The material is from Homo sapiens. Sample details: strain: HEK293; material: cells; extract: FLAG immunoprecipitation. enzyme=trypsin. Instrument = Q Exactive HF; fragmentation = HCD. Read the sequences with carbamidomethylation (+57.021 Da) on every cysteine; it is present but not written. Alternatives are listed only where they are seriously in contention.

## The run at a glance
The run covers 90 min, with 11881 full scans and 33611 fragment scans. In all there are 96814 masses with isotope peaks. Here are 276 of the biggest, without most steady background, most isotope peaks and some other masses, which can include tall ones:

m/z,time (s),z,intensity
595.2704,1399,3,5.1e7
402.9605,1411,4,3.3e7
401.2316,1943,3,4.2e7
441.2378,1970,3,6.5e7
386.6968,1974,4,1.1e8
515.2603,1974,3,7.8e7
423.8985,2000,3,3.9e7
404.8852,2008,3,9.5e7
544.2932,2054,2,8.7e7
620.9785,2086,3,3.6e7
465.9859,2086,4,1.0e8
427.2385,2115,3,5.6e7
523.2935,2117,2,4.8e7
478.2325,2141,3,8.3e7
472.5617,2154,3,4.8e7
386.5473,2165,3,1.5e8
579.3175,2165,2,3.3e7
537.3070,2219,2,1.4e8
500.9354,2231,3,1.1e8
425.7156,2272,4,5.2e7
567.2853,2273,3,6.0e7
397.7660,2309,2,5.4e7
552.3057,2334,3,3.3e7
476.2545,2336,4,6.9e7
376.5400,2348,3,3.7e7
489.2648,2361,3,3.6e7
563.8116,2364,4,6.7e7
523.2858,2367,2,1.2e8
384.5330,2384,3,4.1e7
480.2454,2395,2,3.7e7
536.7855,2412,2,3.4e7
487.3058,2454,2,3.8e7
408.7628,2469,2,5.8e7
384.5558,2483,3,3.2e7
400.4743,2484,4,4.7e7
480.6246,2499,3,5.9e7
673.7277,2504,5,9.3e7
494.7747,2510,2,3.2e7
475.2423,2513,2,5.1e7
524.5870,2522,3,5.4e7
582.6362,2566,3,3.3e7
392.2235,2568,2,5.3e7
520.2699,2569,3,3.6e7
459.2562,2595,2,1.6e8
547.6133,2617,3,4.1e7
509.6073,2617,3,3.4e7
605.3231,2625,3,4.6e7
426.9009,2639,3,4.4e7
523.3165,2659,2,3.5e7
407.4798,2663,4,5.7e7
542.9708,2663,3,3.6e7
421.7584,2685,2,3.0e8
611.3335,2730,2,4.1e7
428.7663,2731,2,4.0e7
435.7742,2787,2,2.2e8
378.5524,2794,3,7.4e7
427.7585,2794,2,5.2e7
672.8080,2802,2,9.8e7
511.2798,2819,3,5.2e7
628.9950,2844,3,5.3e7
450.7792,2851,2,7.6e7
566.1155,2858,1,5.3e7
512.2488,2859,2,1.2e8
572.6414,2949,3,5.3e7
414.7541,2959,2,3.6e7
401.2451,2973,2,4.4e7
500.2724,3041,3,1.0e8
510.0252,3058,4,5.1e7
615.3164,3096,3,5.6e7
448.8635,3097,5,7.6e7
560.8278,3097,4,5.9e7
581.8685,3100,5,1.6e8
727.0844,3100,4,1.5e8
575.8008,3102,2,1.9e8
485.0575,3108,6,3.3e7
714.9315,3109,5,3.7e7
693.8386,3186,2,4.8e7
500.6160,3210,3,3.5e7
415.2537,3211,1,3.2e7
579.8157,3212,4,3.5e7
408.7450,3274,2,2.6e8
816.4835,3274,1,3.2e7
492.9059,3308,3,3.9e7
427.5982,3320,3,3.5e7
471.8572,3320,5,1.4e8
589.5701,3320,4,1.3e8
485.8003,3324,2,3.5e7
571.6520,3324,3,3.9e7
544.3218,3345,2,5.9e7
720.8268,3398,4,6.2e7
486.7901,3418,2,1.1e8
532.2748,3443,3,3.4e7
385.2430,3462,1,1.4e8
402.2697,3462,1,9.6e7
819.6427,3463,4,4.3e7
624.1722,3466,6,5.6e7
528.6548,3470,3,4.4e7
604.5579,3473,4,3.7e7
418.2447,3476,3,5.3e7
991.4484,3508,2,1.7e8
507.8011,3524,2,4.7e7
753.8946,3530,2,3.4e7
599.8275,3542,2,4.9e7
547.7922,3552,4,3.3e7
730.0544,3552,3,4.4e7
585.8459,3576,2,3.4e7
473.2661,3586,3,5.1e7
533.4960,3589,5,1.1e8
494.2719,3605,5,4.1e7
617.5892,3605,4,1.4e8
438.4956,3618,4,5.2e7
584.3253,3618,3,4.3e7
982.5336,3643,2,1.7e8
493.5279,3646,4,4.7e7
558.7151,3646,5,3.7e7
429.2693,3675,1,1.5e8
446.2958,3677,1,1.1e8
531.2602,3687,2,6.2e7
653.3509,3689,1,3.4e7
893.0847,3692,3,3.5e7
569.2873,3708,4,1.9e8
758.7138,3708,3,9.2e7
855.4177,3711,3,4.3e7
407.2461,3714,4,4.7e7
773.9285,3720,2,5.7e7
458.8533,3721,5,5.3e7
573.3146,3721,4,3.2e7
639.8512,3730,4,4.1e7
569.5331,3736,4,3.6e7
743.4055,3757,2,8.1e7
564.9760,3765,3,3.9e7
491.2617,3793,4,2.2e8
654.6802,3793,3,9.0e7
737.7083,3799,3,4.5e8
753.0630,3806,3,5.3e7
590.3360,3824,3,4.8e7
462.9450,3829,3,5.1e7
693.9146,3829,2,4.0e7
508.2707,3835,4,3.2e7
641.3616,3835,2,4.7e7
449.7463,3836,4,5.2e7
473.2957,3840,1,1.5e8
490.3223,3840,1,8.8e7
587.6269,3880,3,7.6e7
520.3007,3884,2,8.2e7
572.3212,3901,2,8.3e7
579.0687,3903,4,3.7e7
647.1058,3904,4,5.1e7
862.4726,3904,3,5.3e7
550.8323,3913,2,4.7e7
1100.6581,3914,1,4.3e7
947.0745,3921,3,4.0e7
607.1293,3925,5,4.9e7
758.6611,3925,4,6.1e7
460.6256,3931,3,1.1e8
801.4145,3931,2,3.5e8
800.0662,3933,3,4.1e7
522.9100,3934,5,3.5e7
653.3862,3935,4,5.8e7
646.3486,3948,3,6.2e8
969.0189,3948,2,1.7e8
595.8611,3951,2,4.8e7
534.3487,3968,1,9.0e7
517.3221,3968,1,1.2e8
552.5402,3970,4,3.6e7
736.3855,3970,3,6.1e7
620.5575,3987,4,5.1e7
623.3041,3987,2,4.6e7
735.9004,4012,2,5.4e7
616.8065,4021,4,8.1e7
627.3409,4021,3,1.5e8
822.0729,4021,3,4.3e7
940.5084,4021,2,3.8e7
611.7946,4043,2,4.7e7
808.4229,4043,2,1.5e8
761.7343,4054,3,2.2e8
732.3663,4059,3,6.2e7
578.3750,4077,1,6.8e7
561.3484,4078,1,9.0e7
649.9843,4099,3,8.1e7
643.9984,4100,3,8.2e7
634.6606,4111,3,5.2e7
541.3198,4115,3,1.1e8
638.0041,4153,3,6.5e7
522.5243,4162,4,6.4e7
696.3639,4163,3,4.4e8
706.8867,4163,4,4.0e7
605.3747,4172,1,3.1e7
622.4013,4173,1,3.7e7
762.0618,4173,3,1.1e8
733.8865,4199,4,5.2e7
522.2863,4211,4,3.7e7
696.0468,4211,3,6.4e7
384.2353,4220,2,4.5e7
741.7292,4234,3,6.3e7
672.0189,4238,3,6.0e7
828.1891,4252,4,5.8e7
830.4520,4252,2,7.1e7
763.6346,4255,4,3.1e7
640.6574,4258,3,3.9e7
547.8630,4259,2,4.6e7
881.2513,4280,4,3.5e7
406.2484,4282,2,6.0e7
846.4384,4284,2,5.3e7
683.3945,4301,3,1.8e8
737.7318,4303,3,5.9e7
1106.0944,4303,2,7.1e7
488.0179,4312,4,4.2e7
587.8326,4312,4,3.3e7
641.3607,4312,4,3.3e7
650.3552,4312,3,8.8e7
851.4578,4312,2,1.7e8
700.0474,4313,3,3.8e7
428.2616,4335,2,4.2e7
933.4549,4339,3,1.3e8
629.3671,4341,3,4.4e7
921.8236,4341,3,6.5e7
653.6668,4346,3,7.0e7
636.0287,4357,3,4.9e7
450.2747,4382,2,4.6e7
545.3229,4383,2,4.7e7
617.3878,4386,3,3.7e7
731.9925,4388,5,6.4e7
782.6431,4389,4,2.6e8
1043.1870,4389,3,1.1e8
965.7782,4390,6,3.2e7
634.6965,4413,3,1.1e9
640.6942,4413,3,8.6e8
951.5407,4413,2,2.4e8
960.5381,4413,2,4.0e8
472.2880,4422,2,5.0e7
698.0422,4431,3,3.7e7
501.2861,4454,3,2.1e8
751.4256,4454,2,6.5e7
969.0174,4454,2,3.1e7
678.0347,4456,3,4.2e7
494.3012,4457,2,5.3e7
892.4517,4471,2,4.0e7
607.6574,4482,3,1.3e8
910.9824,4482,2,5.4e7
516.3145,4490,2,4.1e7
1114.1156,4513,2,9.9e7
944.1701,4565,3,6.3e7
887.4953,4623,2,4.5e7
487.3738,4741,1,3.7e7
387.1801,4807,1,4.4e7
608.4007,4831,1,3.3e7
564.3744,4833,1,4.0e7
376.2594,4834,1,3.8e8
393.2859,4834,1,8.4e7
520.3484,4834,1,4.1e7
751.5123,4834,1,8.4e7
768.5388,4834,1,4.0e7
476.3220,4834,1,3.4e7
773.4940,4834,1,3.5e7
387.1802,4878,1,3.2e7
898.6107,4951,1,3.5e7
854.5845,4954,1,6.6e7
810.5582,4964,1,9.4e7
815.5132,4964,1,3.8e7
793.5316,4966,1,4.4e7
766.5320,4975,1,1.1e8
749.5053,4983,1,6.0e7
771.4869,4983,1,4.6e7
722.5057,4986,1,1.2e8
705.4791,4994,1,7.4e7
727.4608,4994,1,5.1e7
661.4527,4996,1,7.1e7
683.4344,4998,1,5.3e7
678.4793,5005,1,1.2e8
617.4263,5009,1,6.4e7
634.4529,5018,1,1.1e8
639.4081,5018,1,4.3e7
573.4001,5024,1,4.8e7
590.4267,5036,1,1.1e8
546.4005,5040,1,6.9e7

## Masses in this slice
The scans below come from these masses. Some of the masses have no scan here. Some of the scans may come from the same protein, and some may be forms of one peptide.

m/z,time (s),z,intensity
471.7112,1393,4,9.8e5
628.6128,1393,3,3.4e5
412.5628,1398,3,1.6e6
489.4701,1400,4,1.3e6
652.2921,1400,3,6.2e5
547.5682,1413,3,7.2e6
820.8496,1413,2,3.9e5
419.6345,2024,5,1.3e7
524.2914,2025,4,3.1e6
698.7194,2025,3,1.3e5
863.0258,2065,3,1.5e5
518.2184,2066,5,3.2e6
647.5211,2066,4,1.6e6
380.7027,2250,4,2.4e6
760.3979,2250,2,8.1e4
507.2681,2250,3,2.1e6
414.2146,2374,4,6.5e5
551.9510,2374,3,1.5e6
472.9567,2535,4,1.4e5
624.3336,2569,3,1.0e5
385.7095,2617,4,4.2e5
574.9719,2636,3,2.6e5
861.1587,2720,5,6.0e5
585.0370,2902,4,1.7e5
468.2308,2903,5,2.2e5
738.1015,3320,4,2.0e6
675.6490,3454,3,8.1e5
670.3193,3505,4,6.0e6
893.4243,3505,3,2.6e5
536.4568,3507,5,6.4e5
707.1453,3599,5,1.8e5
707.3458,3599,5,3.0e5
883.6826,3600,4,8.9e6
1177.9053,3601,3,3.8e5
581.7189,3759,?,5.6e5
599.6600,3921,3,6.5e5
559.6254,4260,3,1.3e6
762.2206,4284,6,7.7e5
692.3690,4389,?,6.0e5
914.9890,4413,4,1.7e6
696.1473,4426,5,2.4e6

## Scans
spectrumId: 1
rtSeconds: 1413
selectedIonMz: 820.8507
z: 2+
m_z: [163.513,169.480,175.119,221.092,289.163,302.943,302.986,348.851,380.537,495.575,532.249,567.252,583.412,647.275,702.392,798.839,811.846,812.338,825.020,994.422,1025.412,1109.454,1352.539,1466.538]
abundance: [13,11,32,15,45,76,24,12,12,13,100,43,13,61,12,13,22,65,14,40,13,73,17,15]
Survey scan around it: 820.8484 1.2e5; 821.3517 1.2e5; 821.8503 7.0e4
Best hit: YGATDRSQDDGGENR
Reliability: 90%
Source protein: RNA-binding protein 10 (RBM10, P98175)
Peaks accounted for: 175.119 (y1) | 221.092 (b2) | 289.163 (y2) | 532.249 (y5) | 567.252 (y10²⁺) | 647.275 (y6) | 811.846 (precursor-H2O²⁺) | 812.338 (precursor-NH3²⁺) | 994.422 (b9) | 1109.454 (b10) | 1352.539 (b13)

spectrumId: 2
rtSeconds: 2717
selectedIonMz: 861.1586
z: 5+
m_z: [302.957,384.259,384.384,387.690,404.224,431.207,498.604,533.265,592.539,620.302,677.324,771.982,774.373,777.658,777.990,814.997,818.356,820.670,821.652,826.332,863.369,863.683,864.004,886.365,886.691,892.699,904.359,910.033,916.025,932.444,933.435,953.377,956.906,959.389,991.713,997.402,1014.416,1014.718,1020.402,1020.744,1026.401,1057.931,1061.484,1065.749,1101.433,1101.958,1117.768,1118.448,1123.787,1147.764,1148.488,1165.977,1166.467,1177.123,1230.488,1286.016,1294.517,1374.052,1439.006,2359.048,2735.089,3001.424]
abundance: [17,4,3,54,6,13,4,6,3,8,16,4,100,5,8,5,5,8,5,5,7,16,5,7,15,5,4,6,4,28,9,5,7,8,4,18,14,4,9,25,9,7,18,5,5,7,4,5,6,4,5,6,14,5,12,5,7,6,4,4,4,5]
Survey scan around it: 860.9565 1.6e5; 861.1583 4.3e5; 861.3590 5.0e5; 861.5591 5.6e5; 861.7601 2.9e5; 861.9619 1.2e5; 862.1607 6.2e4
Best hit: SYPREYGSQEGKHDYDDSSEEQSAEDSYEASPGSETQR at M+1
Reliability: 90%
Source protein: RNA-binding protein 10 (RBM10, P98175)
Peaks accounted for: 387.690 (y7²⁺) | 404.224 (y3) | 431.207 (y8²⁺) | 533.265 (y4) | 620.302 (y5) | 677.324 (y6) | 774.373 (y7) | 777.658 (b20³⁺) | 777.990 (b20³⁺+i) | 820.670 (b21³⁺) | 863.369 (b22³⁺) | 916.025 (b24³⁺) | 932.444 (y9) | 956.906 (b16²⁺) | 997.402 (b26³⁺) | 1014.416 (b17²⁺) | 1026.401 (b27³⁺) | 1057.931 (b18²⁺) | 1061.484 (y10) | 1101.433 (b19²⁺) | 1123.787 (b29³⁺) | 1165.977 (b20²⁺) | 1230.488 (b21²⁺) | 1286.016 (b22-NH3²⁺) | 1294.517 (b22²⁺)

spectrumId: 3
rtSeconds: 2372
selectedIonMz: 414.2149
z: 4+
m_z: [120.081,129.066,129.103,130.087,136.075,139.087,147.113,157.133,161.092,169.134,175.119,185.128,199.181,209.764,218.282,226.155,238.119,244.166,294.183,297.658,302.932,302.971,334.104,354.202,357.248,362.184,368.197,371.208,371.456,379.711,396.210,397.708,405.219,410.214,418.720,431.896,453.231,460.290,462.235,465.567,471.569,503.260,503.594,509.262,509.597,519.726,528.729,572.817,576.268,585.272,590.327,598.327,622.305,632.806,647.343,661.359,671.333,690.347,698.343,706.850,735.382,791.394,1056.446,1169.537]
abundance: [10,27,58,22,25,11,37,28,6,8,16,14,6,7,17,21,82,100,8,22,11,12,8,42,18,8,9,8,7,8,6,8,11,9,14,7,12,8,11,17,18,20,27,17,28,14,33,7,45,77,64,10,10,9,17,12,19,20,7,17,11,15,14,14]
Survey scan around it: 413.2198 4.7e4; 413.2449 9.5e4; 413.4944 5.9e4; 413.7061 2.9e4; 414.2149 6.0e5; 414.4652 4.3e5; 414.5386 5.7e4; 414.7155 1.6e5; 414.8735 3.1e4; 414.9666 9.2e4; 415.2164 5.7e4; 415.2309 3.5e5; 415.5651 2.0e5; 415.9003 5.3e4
Best hit: GALAERQHTSMDLPK
Reliability: 99%
Source protein: RNA-binding protein 10 (RBM10, P98175)
Peaks accounted for: 129.066 (b2) | 129.103 (y1-H2O) | 130.087 (y1-NH3) | 147.113 (y1) | 226.155 (y2-H2O) | 244.166 (y2) | 334.104 (SMD internal) | 357.248 (y3) | 471.569 (y12³⁺) | 509.262 (y13³⁺) | 509.597 (y13³⁺+i) | 598.327 (b6) | 671.333 (y11²⁺) | 690.347 (y6) | 698.343 (y12-NH3²⁺) | 706.850 (y12²⁺) | 791.394 (y7)

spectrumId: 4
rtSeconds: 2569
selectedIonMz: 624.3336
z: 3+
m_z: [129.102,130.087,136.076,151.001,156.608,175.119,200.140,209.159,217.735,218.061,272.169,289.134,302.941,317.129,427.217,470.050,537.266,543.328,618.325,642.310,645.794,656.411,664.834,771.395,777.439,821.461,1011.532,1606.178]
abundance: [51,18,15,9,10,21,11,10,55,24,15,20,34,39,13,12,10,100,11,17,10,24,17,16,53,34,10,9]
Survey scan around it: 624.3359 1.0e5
Best hit: CGVPKSEAEQKLPLGTR at M+1
Reliability: 90%
Source protein: RNA-binding protein 10 (RBM10, P98175)
Peaks accounted for: 175.119 (y1) | 218.061 (b2) | 272.169 (y5²⁺) | 289.134 (a3) | 317.129 (b3) | 543.328 (y5) | 618.325 (precursor-NH3³⁺) | 642.310 (PKSEAE internal) | 656.411 (y6) | 777.439 (y14²⁺)

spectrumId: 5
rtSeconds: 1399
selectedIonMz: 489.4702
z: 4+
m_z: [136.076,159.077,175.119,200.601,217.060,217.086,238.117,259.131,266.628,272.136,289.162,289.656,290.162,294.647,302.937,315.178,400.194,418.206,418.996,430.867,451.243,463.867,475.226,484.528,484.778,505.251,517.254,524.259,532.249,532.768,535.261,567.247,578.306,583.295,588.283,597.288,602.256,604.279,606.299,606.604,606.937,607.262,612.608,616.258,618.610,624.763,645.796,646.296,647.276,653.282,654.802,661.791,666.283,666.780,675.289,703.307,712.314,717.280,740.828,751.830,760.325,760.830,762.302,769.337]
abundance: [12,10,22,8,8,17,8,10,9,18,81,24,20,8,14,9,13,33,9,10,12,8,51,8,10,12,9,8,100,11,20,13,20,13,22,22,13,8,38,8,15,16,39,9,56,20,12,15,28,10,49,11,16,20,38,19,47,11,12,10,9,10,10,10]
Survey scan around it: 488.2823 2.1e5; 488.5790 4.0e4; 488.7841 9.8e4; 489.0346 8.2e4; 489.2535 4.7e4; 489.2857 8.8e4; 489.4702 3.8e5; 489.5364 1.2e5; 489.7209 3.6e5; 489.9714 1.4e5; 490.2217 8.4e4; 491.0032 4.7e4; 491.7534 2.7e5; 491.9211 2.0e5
Compared with scan 1, the neutral mass is about 314.16 Da heavier. Shared peaks include scan 1's y1, y2, y5, y6 and y10²⁺. Moved by the same mass: that scan's b2 to 535.261 (b5 here).
Best hit: TGRYGATDRSQDDGGENR
Reliability: 99%
Source protein: RNA-binding protein 10 (RBM10, P98175)
Peaks accounted for: 136.076 (imm. Y) | 159.077 (b2) | 175.119 (y1) | 200.601 (y3-H2O²⁺) | 238.117 (y4²⁺) | 259.131 (b5-H2O²⁺) | 266.628 (y5²⁺) | 272.136 (y2-NH3) | 289.162 (y2) | 294.647 (b6-H2O²⁺) | 315.178 (b3) | 400.194 (y3-H2O) | 418.206 (y3) | 475.226 (y4) | 517.254 (b5-H2O) | 532.249 (y5) | 535.261 (b5) | 567.247 (y10²⁺) | 578.306 (a6) | 597.288 (b11²⁺) | 606.299 (b6) | 618.610 (y17³⁺) | 624.763 (y11²⁺) | 645.796 (b12-H2O²⁺) | 646.296 (b12-H2O²⁺+i) | 647.276 (y6) | 654.802 (b12²⁺) | 666.283 (y12-H2O²⁺) | 666.780 (y12-NH3²⁺) | 675.289 (y12²⁺) | 703.307 (b13-H2O²⁺) | 712.314 (b13²⁺) | 740.828 (b14²⁺) | 760.325 (b15-H2O²⁺) | 760.830 (b15-NH3²⁺) | 762.302 (y7) | 769.337 (b15²⁺)

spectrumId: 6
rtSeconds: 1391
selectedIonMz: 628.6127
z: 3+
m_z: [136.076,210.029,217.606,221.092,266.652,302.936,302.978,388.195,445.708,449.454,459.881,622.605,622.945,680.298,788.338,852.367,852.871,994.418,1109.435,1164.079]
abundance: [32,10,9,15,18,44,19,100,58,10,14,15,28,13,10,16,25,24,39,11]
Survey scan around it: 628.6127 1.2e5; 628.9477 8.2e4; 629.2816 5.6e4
Best hit: YGATDRSQDDGGENRSR
Reliability: 90%
Source protein: RNA-binding protein 10 (RBM10, P98175)
Peaks accounted for: 136.076 (imm. Y) | 221.092 (b2) | 266.652 (y4²⁺) | 388.195 (y7²⁺) | 445.708 (y8²⁺) | 622.605 (precursor-H2O³⁺) | 622.945 (precursor-H2O³⁺+i) | 680.298 (y12-NH3²⁺) | 788.338 (y14-NH3²⁺) | 852.367 (y16-NH3²⁺) | 852.871 (y16-NH3²⁺+i) | 994.418 (b9)

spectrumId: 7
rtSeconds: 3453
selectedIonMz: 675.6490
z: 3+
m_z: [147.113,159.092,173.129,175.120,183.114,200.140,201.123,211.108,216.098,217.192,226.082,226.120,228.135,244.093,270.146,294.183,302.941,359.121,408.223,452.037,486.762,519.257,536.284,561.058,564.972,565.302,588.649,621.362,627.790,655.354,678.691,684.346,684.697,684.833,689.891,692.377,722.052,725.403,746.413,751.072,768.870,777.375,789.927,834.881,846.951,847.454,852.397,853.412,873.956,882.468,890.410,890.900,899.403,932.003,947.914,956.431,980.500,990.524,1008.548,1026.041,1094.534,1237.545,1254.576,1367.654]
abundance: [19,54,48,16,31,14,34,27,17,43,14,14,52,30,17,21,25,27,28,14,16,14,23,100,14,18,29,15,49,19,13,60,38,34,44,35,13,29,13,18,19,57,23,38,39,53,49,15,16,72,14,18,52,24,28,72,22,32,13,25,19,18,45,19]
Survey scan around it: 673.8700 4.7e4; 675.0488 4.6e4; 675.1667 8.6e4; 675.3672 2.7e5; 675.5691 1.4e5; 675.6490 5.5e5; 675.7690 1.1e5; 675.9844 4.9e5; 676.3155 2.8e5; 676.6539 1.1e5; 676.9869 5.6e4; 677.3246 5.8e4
Best hit: INEDWLCNKCGVQNFK
Reliability: 99%
Source protein: RNA-binding protein 10 (RBM10, P98175)
Peaks accounted for: 147.113 (y1) | 159.092 (imm. W) | 200.140 (a2) | 211.108 (b2-NH3) | 216.098 (NE-CO internal) | 226.082 (NE-H2O internal) | 228.135 (b2) | 244.093 (NE internal) | 294.183 (y2) | 359.121 (NED internal) | 408.223 (y3) | 519.257 (y4-NH3) | 536.284 (y4) | 627.790 (y10²⁺) | 692.377 (y6) | 768.870 (y12-NH3²⁺) | 777.375 (y12²⁺) | 834.881 (y13²⁺) | 852.397 (y7) | 890.410 (y14-H2O²⁺) | 890.900 (y14-NH3²⁺) | 899.403 (y14²⁺) | 947.914 (y15-NH3²⁺) | 956.431 (y15²⁺) | 980.500 (y8) | 1094.534 (y9) | 1237.545 (y10-NH3) | 1254.576 (y10) | 1367.654 (y11)

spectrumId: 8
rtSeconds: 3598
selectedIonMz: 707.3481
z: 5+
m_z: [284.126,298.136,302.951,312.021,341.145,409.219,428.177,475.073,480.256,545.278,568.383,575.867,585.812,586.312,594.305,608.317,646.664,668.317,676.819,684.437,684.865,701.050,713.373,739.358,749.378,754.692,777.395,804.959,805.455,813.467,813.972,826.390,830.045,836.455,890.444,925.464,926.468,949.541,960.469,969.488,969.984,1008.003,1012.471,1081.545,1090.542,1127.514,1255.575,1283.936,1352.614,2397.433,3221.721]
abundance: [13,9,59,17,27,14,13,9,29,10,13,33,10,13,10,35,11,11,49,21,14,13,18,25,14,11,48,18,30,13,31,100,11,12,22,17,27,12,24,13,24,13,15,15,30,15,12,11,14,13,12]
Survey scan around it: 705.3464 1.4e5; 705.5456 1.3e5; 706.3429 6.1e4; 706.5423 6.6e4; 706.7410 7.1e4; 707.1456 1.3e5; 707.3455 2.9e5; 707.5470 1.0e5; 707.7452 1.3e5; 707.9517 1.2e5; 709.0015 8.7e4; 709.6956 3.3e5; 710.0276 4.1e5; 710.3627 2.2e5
Best hit: GTKGPGITGTKGDPTGAGPEASLEPGADSVSMQAFSR at M+1
Reliability: 90%
Source protein: RNA-binding protein 10 (RBM10, P98175)
Peaks accounted for: 284.126 (GPE internal) | 341.145 (PGAD internal) | 409.219 (y3) | 428.177 (PGADS internal) | 480.256 (y4) | 585.812 (b13²⁺) | 586.312 (b13²⁺+i) | 608.317 (y5) | 646.664 (b22³⁺) | 676.819 (y13²⁺) | 684.865 (b15²⁺) | 713.373 (b16²⁺) | 739.358 (y6) | 777.395 (b18²⁺) | 826.390 (y7) | 890.444 (b20²⁺) | 925.464 (y8) | 926.468 (y8+i) | 960.469 (b22-H2O²⁺) | 969.488 (b22²⁺) | 969.984 (b22²⁺+i) | 1012.471 (y9) | 1081.545 (b24-H2O²⁺) | 1090.542 (b24²⁺) | 1127.514 (y10) | 1255.575 (y12) | 1352.614 (y13)

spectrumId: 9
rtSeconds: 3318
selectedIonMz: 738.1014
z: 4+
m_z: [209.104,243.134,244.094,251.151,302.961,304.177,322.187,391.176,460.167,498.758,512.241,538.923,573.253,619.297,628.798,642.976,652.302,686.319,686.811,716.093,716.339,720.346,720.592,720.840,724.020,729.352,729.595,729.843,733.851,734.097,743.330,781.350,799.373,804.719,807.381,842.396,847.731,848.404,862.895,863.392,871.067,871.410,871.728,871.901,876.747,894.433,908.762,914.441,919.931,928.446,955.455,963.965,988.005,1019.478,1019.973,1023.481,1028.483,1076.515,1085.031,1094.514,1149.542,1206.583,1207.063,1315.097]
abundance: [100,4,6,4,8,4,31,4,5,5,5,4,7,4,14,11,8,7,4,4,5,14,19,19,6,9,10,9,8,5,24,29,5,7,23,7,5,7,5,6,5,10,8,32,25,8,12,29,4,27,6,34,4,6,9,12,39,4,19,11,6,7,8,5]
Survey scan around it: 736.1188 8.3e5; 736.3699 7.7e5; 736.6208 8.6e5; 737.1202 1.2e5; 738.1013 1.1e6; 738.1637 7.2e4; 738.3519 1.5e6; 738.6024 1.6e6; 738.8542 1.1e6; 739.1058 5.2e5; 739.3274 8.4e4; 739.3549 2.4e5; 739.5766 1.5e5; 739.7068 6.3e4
Best hit: AHLSENELEALEKNDMEQMKYRDR
Reliability: 99%
Source protein: RNA-binding protein 10 (RBM10, P98175)
Peaks accounted for: 209.104 (b2) | 243.134 (EL internal) | 244.094 (EN internal) | 251.151 (HL internal) | 304.177 (b3-H2O) | 322.187 (b3) | 391.176 (b7²⁺) | 460.167 (SENE internal) | 498.758 (y7²⁺) | 512.241 (b9²⁺) | 619.297 (y14³⁺) | 628.798 (y9²⁺) | 642.976 (y15³⁺) | 652.302 (b6) | 686.319 (y10²⁺) | 720.346 (y23⁴⁺) | 720.592 (y23⁴⁺+i) | 720.840 (y23⁴⁺+2i) | 733.851 (precursor-NH3⁴⁺) | 734.097 (precursor-NH3⁴⁺+i) | 743.330 (y11²⁺) | 781.350 (b7) | 804.719 (y19³⁺) | 807.381 (y12²⁺) | 847.731 (y20³⁺) | 862.895 (y13-H2O²⁺) | 863.392 (y13-NH3²⁺) | 871.901 (y13²⁺) | 876.747 (y21³⁺) | 894.433 (b8) | 914.441 (y22³⁺) | 919.931 (y14-NH3²⁺) | 928.446 (y14²⁺) | 955.455 (y15-NH3²⁺) | 963.965 (y15²⁺) | 1019.478 (y16-H2O²⁺) | 1019.973 (y16-NH3²⁺) | 1023.481 (b9) | 1028.483 (y16²⁺) | 1076.515 (b10-H2O) | 1085.031 (y17²⁺) | 1094.514 (b10) | 1149.542 (y18²⁺) | 1206.583 (y19²⁺)

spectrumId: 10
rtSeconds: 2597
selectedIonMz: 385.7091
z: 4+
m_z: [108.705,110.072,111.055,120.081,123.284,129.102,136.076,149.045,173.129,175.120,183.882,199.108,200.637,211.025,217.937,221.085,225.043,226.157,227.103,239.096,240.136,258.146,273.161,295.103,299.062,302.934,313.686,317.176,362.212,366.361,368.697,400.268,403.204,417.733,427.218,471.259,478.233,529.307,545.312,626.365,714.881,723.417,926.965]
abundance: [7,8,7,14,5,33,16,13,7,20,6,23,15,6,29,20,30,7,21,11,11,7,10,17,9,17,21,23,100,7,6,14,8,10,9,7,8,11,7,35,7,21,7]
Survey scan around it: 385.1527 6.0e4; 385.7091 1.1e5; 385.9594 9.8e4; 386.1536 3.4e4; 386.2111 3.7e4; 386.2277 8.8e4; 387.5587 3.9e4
Best hit: EKYGIPEPPEPKR
Reliability: 99%
Source protein: RNA-binding protein 10 (RBM10, P98175) (or a close relative)
Peaks accounted for: 136.076 (imm. Y) | 175.120 (y1) | 199.108 (PE-CO internal) | 200.637 (y3²⁺) | 226.157 (PK internal) | 227.103 (PE internal) | 240.136 (b2-H2O) | 258.146 (b2) | 313.686 (y5²⁺) | 317.176 (y8³⁺) | 362.212 (y6²⁺) | 400.268 (y3) | 417.733 (y7-H2O²⁺) | 478.233 (b4) | 529.307 (y4) | 626.365 (y5) | 723.417 (y6)

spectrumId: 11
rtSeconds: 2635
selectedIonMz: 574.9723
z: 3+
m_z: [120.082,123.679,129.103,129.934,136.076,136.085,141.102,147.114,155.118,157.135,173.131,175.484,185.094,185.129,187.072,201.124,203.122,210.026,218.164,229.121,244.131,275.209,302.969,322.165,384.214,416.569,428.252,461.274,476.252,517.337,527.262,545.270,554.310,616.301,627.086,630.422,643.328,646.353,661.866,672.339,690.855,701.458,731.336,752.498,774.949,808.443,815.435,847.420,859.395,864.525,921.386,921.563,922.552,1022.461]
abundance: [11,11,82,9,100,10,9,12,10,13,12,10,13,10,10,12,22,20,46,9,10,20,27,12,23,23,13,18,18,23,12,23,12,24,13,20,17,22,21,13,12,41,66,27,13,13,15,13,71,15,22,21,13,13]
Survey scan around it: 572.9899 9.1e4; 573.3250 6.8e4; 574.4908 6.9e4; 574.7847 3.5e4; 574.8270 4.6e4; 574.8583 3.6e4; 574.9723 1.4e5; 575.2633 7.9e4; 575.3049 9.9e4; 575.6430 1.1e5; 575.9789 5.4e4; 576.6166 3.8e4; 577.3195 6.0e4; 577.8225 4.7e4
Best hit: RESATADAGYAILEKK
Reliability: 99%
Source protein: RNA-binding protein 10 (RBM10, P98175)
Peaks accounted for: 129.103 (y1-H2O) | 136.076 (imm. Y) | 147.114 (y1) | 157.135 (AI-CO internal) | 185.129 (AI internal) | 187.072 (AD internal) | 244.131 (ATA internal) | 275.209 (y2) | 461.274 (y8²⁺) | 517.337 (y4) | 527.262 (b5-H2O) | 545.270 (b5) | 554.310 (y10²⁺) | 616.301 (b6) | 630.422 (y5) | 701.458 (y6) | 731.336 (b7) | 859.395 (b9) | 864.525 (y7) | 1022.461 (b10)

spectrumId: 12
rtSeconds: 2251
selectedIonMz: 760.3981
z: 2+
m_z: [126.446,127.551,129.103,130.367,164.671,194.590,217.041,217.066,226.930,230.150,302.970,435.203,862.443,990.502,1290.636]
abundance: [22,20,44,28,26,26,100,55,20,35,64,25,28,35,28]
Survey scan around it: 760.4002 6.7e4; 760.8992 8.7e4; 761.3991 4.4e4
Best hit: TKTAQQIAKDMER
Reliability: 90%
Source protein: RNA-binding protein 10 (RBM10, P98175)
Peaks accounted for: 230.150 (b2) | 435.203 (y3) | 862.443 (y7) | 990.502 (y8) | 1290.636 (y11)

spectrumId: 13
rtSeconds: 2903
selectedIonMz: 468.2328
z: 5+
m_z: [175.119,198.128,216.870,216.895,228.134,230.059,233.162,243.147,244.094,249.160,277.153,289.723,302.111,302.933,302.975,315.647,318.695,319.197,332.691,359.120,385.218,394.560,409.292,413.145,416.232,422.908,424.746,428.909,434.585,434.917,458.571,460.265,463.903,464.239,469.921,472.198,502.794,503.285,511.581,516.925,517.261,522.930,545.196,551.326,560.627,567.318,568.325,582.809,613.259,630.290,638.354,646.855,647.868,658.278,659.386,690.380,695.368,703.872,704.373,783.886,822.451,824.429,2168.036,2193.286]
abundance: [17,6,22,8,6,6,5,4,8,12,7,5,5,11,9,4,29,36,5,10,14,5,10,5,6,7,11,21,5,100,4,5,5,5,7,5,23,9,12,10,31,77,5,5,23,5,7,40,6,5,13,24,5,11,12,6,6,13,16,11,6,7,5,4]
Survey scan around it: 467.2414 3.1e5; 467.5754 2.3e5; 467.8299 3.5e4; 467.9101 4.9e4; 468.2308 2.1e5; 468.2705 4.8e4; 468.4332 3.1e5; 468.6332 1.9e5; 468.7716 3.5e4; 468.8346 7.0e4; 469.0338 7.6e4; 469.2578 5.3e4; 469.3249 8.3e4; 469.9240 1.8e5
Best hit: INEDWLCNKCGVQNFKRR
Reliability: 99%
Source protein: RNA-binding protein 10 (RBM10, P98175)
Peaks accounted for: 175.119 (y1) | 228.134 (b2) | 359.120 (NED internal) | 416.232 (y6-NH3²⁺) | 424.746 (y6²⁺) | 472.198 (b4) | 502.794 (y8²⁺) | 522.930 (y12³⁺) | 545.196 (NEDW internal) | 560.627 (y13³⁺) | 582.809 (y9²⁺) | 630.290 (a5) | 646.855 (y10²⁺) | 658.278 (b5) | 695.368 (y11-NH3²⁺) | 703.872 (y11²⁺) | 704.373 (y11²⁺+i) | 783.886 (y12²⁺)

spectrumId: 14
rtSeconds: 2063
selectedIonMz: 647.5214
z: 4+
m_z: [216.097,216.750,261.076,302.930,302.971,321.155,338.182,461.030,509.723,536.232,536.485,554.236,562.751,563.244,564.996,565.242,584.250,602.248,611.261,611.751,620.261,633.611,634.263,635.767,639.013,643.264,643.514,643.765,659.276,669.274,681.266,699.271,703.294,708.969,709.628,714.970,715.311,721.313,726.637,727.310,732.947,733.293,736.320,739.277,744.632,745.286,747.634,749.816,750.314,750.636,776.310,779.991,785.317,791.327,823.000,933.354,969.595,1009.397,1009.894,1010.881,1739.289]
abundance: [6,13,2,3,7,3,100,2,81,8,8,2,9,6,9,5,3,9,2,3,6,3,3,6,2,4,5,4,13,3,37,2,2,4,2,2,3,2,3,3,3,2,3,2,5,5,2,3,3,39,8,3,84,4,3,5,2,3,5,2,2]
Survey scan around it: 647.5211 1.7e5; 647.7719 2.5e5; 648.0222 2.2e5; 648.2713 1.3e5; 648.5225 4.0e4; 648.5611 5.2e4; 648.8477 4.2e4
Best hit: SQDDGGENRSRDHDYRDMDYR
Reliability: 90%
Source protein: RNA-binding protein 10 (RBM10, P98175)
Peaks accounted for: 216.097 (b2) | 321.155 (y2-NH3) | 338.182 (y2) | 509.723 (y7²⁺) | 584.250 (y4) | 633.611 (y14³⁺) | 635.767 (y9²⁺) | 643.264 (precursor-NH3⁴⁺) | 643.514 (precursor-NH3⁴⁺+i) | 643.765 (precursor-NH3⁴⁺+2i) | 659.276 (b12²⁺) | 681.266 (y5-H2O) | 699.271 (y5) | 750.636 (b19³⁺) | 776.310 (b14-H2O²⁺) | 785.317 (b14²⁺) | 791.327 (y19³⁺)

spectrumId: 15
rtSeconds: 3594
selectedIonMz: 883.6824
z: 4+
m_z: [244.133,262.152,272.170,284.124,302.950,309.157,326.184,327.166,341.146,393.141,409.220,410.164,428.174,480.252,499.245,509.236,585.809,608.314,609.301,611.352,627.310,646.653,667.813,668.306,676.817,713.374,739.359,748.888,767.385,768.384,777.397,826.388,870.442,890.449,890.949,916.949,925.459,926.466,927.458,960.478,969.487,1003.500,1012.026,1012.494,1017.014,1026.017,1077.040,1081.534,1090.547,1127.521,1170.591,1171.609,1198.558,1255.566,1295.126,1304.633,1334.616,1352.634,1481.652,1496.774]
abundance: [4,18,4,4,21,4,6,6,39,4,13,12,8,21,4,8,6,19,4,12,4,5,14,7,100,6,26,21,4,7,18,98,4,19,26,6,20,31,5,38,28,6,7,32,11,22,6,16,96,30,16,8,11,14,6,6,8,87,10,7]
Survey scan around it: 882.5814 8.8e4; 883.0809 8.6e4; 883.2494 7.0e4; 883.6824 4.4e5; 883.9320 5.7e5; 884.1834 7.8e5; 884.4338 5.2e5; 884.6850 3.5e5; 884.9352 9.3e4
Best hit: GTKGPGITGTKGDPTGAGPEASLEPGADSVSMQAFSR
Reliability: 99%
Source protein: RNA-binding protein 10 (RBM10, P98175)
Peaks accounted for: 262.152 (y2) | 284.124 (GPE internal) | 326.184 (b4-H2O) | 327.166 (b4-NH3) | 341.146 (PGAD internal) | 409.220 (y3) | 480.252 (y4) | 585.809 (b13²⁺) | 608.314 (y5) | 611.352 (b7) | 646.653 (b22³⁺) | 667.813 (y13-H2O²⁺) | 668.306 (y13-NH3²⁺) | 676.817 (y13²⁺) | 713.374 (b16²⁺) | 739.359 (y6) | 748.888 (b17²⁺) | 768.384 (b18-H2O²⁺) | 777.397 (b18²⁺) | 826.388 (y7) | 890.449 (b20²⁺) | 890.949 (b20²⁺+i) | 916.949 (b21-H2O²⁺) | 925.459 (y8) | 960.478 (b22-H2O²⁺) | 969.487 (b22²⁺) | 1012.494 (y9) | 1017.014 (b23-H2O²⁺) | 1026.017 (b23²⁺) | 1081.534 (b24-H2O²⁺) | 1090.547 (b24²⁺) | 1127.521 (y10) | 1170.591 (b13) | 1198.558 (y11) | 1255.566 (y12) | 1295.126 (b29-H2O²⁺) | 1334.616 (y13-H2O) | 1352.634 (y13) | 1481.652 (y14) | 1496.774 (b17)

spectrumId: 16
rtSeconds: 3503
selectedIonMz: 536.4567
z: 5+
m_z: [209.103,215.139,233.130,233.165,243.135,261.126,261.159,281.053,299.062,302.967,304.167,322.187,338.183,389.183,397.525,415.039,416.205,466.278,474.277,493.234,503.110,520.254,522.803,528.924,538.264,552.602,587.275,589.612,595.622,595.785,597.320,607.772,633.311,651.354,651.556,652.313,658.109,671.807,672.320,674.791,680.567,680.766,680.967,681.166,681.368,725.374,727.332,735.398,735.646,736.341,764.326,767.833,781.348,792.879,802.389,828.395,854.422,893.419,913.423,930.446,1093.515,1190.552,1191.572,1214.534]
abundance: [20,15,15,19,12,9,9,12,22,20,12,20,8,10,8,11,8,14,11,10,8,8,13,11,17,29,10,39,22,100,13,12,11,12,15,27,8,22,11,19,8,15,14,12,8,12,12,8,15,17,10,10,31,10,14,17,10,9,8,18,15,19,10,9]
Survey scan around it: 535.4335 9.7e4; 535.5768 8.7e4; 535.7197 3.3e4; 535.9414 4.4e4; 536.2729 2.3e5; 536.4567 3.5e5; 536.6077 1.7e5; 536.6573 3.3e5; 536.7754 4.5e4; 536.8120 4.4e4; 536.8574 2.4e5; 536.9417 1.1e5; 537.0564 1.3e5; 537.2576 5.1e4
Relative to scan 9, this peptide measures about 271.13 Da lighter. Recurring here: scan 9's b2, b3, b6 and b7. Shifted by that mass, divided by the ion's charge: scan 9's y9²⁺ to 493.234 (y7²⁺ here), y11²⁺ to 607.772 (y9²⁺ here), y12²⁺ to 671.807 (y10²⁺ here), y13²⁺ to 736.341 (y11²⁺ here), y14²⁺ to 792.879 (y12²⁺ here).
Best hit: AHLSENELEALEKNDMEQMKYR
Reliability: 99%
Source protein: RNA-binding protein 10 (RBM10, P98175)
Peaks accounted for: 209.103 (b2) | 215.139 (EL-CO internal) | 243.135 (EL internal) | 322.187 (b3) | 338.183 (y2) | 466.278 (y3) | 493.234 (y7²⁺) | 520.254 (b5-H2O) | 528.924 (y12³⁺) | 538.264 (b5) | 552.602 (y13³⁺) | 595.622 (y14³⁺) | 595.785 (b11-NH3²⁺) | 597.320 (y4) | 607.772 (y9²⁺) | 633.311 (y15³⁺) | 652.313 (b6) | 671.807 (y10²⁺) | 725.374 (y5) | 727.332 (y11-H2O²⁺) | 736.341 (y11²⁺) | 764.326 (b7-NH3) | 781.348 (b7) | 792.879 (y12²⁺) | 828.395 (y13²⁺) | 854.422 (y6) | 893.419 (precursor³⁺) | 1214.534 (y9)

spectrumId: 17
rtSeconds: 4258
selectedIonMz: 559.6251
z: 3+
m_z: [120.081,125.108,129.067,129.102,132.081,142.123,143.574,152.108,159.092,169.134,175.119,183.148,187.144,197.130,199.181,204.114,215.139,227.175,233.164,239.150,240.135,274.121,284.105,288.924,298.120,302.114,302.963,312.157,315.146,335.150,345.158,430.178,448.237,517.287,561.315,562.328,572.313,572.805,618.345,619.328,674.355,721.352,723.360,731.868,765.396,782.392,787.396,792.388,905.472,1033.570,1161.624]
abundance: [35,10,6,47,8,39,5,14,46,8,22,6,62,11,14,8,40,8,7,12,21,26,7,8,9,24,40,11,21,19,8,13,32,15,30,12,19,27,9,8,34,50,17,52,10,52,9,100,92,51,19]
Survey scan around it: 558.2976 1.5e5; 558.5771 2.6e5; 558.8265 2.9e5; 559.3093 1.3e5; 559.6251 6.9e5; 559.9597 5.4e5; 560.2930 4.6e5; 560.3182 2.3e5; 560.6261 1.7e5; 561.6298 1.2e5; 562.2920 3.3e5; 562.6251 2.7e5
Best hit: LTDWQKLACLLCR
Reliability: 99%
Source protein: RNA-binding protein 10 (RBM10, P98175)
Peaks accounted for: 159.092 (imm. W) | 175.119 (y1) | 187.144 (a2) | 197.130 (b2-H2O) | 199.181 (LL-CO internal) | 215.139 (b2) | 227.175 (LL internal) | 274.121 (CL internal) | 302.114 (DW internal) | 312.157 (b3-H2O) | 315.146 (WQ internal) | 335.150 (y2) | 345.158 (LAC internal) | 448.237 (y3) | 517.287 (y8²⁺) | 561.315 (y4) | 572.805 (y9-NH3²⁺) | 674.355 (y10²⁺) | 721.352 (y5) | 723.360 (y11-NH3²⁺) | 731.868 (y11²⁺) | 782.392 (y12²⁺) | 792.388 (y6) | 905.472 (y7) | 1033.570 (y8) | 1161.624 (y9)

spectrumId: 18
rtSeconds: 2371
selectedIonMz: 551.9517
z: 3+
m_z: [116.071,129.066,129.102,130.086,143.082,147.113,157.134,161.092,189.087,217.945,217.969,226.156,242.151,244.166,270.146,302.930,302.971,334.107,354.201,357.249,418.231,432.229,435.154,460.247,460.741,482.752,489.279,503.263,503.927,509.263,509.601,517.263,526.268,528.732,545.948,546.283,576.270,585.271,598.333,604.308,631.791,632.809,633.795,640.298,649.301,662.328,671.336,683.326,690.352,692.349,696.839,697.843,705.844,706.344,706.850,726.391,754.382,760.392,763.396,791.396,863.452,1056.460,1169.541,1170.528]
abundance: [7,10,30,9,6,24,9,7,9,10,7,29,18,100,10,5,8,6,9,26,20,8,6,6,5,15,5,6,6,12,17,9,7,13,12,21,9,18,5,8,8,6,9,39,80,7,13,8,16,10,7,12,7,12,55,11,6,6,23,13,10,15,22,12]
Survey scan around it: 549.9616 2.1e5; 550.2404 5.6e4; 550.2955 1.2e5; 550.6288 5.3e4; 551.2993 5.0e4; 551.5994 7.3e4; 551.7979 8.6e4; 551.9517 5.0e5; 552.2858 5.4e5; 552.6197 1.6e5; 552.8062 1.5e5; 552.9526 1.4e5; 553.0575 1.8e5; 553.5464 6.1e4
The same neutral mass as scan 3, in a different charge state and at about the same time. The peaks in common include that scan's y1, y2, y3, y6, y7, y11²⁺, y12²⁺ and y13³⁺.
Best hit: GALAERQHTSMDLPK
Reliability: 99%
Source protein: RNA-binding protein 10 (RBM10, P98175)
Peaks accounted for: 129.066 (b2) | 129.102 (y1-H2O) | 130.086 (y1-NH3) | 147.113 (y1) | 161.092 (TS-CO internal) | 189.087 (TS internal) | 226.156 (y2-H2O) | 242.151 (b3) | 244.166 (y2) | 334.107 (SMD internal) | 357.249 (y3) | 432.229 (b8²⁺) | 435.154 (TSMD internal) | 482.752 (b9²⁺) | 509.263 (y13³⁺) | 509.601 (y13³⁺+i) | 517.263 (b10-H2O²⁺) | 526.268 (b10²⁺) | 545.948 (precursor-H2O³⁺) | 546.283 (precursor-H2O³⁺+i) | 598.333 (b6) | 640.298 (b12-H2O²⁺) | 649.301 (b12²⁺) | 662.328 (y11-H2O²⁺) | 671.336 (y11²⁺) | 690.352 (y6) | 696.839 (b13-H2O²⁺) | 697.843 (y12-H2O²⁺) | 705.844 (b13²⁺) | 706.850 (y12²⁺) | 726.391 (b7) | 763.396 (y13²⁺) | 791.396 (y7) | 863.452 (b8)

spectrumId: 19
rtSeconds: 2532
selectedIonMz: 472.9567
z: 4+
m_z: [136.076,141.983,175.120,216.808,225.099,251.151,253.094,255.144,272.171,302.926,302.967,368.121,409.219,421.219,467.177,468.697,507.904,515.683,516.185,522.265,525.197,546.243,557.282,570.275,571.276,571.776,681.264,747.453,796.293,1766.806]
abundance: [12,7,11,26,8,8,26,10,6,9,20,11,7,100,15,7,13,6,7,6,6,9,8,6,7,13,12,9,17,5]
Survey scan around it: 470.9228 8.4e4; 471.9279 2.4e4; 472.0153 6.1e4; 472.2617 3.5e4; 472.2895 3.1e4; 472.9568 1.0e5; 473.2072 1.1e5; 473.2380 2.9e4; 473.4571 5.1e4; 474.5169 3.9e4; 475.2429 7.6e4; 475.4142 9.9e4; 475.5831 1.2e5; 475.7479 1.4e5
Best hit: DHDYRDMDYRSYPR
Reliability: 99%
Source protein: RNA-binding protein 10 (RBM10, P98175)
Peaks accounted for: 136.076 (imm. Y) | 175.120 (y1) | 225.099 (a2) | 253.094 (b2) | 255.144 (y2-NH3) | 272.171 (y2) | 368.121 (b3) | 421.219 (y6²⁺) | 467.177 (b7²⁺) | 468.697 (precursor-NH3⁴⁺) | 507.904 (y11³⁺) | 515.683 (b8-H2O²⁺) | 516.185 (b8-NH3²⁺) | 522.265 (y4) | 546.243 (y12³⁺)

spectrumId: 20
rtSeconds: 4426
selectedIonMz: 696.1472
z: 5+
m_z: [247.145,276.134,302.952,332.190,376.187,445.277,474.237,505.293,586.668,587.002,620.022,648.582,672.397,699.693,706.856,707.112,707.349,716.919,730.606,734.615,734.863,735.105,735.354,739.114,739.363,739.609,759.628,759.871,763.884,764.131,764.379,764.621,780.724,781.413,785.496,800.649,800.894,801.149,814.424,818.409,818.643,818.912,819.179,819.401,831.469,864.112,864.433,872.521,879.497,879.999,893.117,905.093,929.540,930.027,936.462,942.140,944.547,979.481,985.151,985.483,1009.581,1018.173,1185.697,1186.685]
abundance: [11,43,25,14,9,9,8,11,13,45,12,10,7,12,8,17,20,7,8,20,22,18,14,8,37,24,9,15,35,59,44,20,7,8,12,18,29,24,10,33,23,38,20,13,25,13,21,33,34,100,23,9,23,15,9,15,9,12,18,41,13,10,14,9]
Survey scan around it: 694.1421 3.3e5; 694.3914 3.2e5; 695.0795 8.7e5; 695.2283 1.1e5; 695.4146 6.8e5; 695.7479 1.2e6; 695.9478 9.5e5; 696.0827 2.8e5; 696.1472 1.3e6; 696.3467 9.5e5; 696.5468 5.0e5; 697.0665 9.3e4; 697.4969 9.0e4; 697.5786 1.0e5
Best hit: GFAFVEFSHLQDATRWMEANQHSLNILGQK at M+2
Reliability: 95%
Source protein: RNA-binding protein 10 (RBM10, P98175)
Peaks accounted for: 276.134 (b3) | 332.190 (y3) | 376.187 (FVE internal) | 445.277 (y4) | 505.293 (y9²⁺) | 672.397 (y6) | 699.693 (y18³⁺) | 780.724 (y20³⁺) | 785.496 (y7) | 818.409 (y21³⁺) | 864.112 (y22³⁺) | 872.521 (y8) | 893.117 (y23³⁺) | 942.140 (y24³⁺) | 985.151 (y25³⁺) | 985.483 (y25³⁺+i) | 1009.581 (y9) | 1018.173 (y26³⁺)

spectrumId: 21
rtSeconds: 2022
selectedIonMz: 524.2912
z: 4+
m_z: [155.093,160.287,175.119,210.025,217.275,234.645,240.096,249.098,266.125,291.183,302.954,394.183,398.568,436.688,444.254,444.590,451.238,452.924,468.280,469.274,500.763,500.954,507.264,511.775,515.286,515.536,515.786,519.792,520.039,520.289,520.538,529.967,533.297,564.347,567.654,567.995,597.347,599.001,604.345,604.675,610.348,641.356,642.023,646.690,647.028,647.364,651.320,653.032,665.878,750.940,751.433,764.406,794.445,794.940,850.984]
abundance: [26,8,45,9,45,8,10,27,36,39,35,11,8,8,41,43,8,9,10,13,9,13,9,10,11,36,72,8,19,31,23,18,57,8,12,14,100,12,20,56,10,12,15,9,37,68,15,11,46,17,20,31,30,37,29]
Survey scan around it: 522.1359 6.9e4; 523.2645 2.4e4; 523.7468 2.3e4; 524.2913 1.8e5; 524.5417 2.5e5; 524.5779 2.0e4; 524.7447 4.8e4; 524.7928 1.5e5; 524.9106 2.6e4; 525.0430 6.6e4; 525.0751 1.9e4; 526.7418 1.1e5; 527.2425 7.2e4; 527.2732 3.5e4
Best hit: HQQLSGLHKQNLEIHRR
Reliability: 99%
Source protein: RNA-binding protein 10 (RBM10, P98175)
Peaks accounted for: 175.119 (y1) | 234.645 (y3²⁺) | 249.098 (b2-NH3) | 266.125 (b2) | 291.183 (y4²⁺) | 394.183 (b3) | 398.568 (y9³⁺) | 444.254 (y10³⁺) | 444.590 (y10³⁺+i) | 451.238 (b8²⁺) | 468.280 (y3) | 469.274 (y7²⁺) | 500.954 (y12³⁺) | 507.264 (b4) | 515.286 (b9²⁺) | 519.792 (precursor-H2O⁴⁺) | 520.039 (precursor-NH3⁴⁺) | 520.289 (precursor-NH3⁴⁺+i) | 520.538 (precursor-NH3⁴⁺+2i) | 529.967 (y13³⁺) | 533.297 (y8²⁺) | 567.654 (y14³⁺) | 597.347 (y9²⁺) | 610.348 (y15³⁺) | 651.320 (b6) | 653.032 (y16³⁺) | 665.878 (y10²⁺) | 750.940 (y12²⁺) | 764.406 (b7) | 794.445 (y13²⁺) | 794.940 (y13²⁺+i) | 850.984 (y14²⁺)

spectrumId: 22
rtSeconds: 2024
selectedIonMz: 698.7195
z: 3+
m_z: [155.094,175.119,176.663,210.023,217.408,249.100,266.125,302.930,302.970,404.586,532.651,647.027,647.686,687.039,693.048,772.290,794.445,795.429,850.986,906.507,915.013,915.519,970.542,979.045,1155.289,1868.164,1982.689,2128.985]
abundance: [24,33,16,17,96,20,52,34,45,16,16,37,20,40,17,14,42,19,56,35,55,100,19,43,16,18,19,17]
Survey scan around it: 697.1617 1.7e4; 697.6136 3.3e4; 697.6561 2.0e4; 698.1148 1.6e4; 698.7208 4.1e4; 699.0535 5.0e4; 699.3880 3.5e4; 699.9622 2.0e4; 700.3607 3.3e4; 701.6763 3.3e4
Same neutral mass as scan 21, at another charge and at about the same time. Recurring here: scan 21's b2, y1, y13²⁺ and y14²⁺.
Best hit: HQQLSGLHKQNLEIHRR
Reliability: 90%
Source protein: RNA-binding protein 10 (RBM10, P98175)
Peaks accounted for: 175.119 (y1) | 249.100 (b2-NH3) | 266.125 (b2) | 693.048 (precursor-NH3³⁺) | 794.445 (y13²⁺) | 850.986 (y14²⁺) | 906.507 (y15-NH3²⁺) | 915.013 (y15²⁺) | 915.519 (y15²⁺+i) | 979.045 (y16²⁺)

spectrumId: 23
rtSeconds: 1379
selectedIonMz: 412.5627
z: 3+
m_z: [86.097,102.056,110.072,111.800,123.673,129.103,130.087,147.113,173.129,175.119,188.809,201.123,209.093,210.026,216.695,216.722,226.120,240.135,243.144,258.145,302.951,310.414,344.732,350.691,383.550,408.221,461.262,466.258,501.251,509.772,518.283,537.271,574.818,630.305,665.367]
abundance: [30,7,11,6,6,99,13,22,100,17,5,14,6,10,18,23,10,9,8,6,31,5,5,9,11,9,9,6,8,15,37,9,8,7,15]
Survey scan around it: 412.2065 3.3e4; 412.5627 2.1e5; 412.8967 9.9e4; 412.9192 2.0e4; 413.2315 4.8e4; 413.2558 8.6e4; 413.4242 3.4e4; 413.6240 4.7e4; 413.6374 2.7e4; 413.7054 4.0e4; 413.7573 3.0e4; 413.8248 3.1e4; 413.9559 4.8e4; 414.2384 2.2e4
Best hit: SLNKQKENFK
Reliability: 99%
Source protein: RNA-binding protein 10 (RBM10, P98175) (or a close relative)
Peaks accounted for: 86.097 (imm. L/I) | 102.056 (imm. E) | 129.103 (y1-H2O) | 130.087 (y1-NH3) | 147.113 (y1) | 173.129 (a2) | 201.123 (b2) | 240.135 (KE-H2O internal) | 243.144 (NK internal) | 258.145 (KE internal) | 383.550 (y9³⁺) | 408.221 (y3) | 461.262 (y7²⁺) | 509.772 (y8-NH3²⁺) | 518.283 (y8²⁺) | 537.271 (y4) | 574.818 (y9²⁺) | 665.367 (y5)

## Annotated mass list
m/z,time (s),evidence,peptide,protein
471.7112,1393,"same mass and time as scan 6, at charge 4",YGATDRSQDDGGENRSR,RBM10
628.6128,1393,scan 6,YGATDRSQDDGGENRSR,RBM10
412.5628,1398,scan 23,SLNKQKENFK,RBM10 (or a close relative)
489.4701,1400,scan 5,TGRYGATDRSQDDGGENR,RBM10
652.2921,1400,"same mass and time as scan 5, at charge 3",TGRYGATDRSQDDGGENR,RBM10
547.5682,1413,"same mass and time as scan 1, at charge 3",YGATDRSQDDGGENR,RBM10
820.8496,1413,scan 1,YGATDRSQDDGGENR,RBM10
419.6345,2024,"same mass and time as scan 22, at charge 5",HQQLSGLHKQNLEIHRR,RBM10
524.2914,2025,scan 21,HQQLSGLHKQNLEIHRR,RBM10
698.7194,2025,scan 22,HQQLSGLHKQNLEIHRR,RBM10
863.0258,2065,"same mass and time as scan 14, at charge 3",SQDDGGENRSRDHDYRDMDYR,RBM10
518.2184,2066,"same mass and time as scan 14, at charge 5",SQDDGGENRSRDHDYRDMDYR,RBM10
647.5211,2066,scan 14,SQDDGGENRSRDHDYRDMDYR,RBM10
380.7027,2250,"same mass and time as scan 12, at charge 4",TKTAQQIAKDMER,RBM10
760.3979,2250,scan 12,TKTAQQIAKDMER,RBM10
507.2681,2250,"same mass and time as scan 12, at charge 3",TKTAQQIAKDMER,RBM10
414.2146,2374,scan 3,GALAERQHTSMDLPK,RBM10
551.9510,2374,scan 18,GALAERQHTSMDLPK,RBM10
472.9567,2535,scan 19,DHDYRDMDYRSYPR,RBM10
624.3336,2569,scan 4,CGVPKSEAEQKLPLGTR at M+1,RBM10
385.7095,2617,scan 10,EKYGIPEPPEPKR,RBM10 (or a close relative)
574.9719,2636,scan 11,RESATADAGYAILEKK,RBM10
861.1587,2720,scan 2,SYPREYGSQEGKHDYDDSSEEQSAEDSYEASPGSETQR at M+1,RBM10
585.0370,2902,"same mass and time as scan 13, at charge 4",INEDWLCNKCGVQNFKRR,RBM10
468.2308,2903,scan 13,INEDWLCNKCGVQNFKRR,RBM10
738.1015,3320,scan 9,AHLSENELEALEKNDMEQMKYRDR,RBM10
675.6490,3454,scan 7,INEDWLCNKCGVQNFK,RBM10
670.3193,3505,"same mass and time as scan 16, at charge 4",AHLSENELEALEKNDMEQMKYR,RBM10
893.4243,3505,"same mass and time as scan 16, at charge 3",AHLSENELEALEKNDMEQMKYR,RBM10
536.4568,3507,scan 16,AHLSENELEALEKNDMEQMKYR,RBM10
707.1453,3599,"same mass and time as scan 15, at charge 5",GTKGPGITGTKGDPTGAGPEASLEPGADSVSMQAFSR,RBM10
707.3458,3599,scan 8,GTKGPGITGTKGDPTGAGPEASLEPGADSVSMQAFSR at M+1,RBM10
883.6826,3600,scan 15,GTKGPGITGTKGDPTGAGPEASLEPGADSVSMQAFSR,RBM10
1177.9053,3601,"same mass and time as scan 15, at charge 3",GTKGPGITGTKGDPTGAGPEASLEPGADSVSMQAFSR,RBM10
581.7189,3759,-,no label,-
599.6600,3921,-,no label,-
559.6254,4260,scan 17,LTDWQKLACLLCR,RBM10
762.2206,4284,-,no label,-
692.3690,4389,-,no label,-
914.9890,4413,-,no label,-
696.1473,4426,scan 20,GFAFVEFSHLQDATRWMEANQHSLNILGQK at M+2,RBM10

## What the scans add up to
- Scans 1, 2, 3, 4, 5, 6, 7, 8, 9, 10, 11, 12, 13, 14, 15, 16, 17, 18, 19, 20, 21, 22 and 23: 20 peptides of RNA-binding protein 10 (RBM10, P98175). These scans cover residues 13-80, 172-201, 213-230, 236-252, 462-498, 645-657, 661-670, 685-715, 753-765, 777-817 and 823-835 of its 930 residues. 2 of the peptides could also come from a close relative.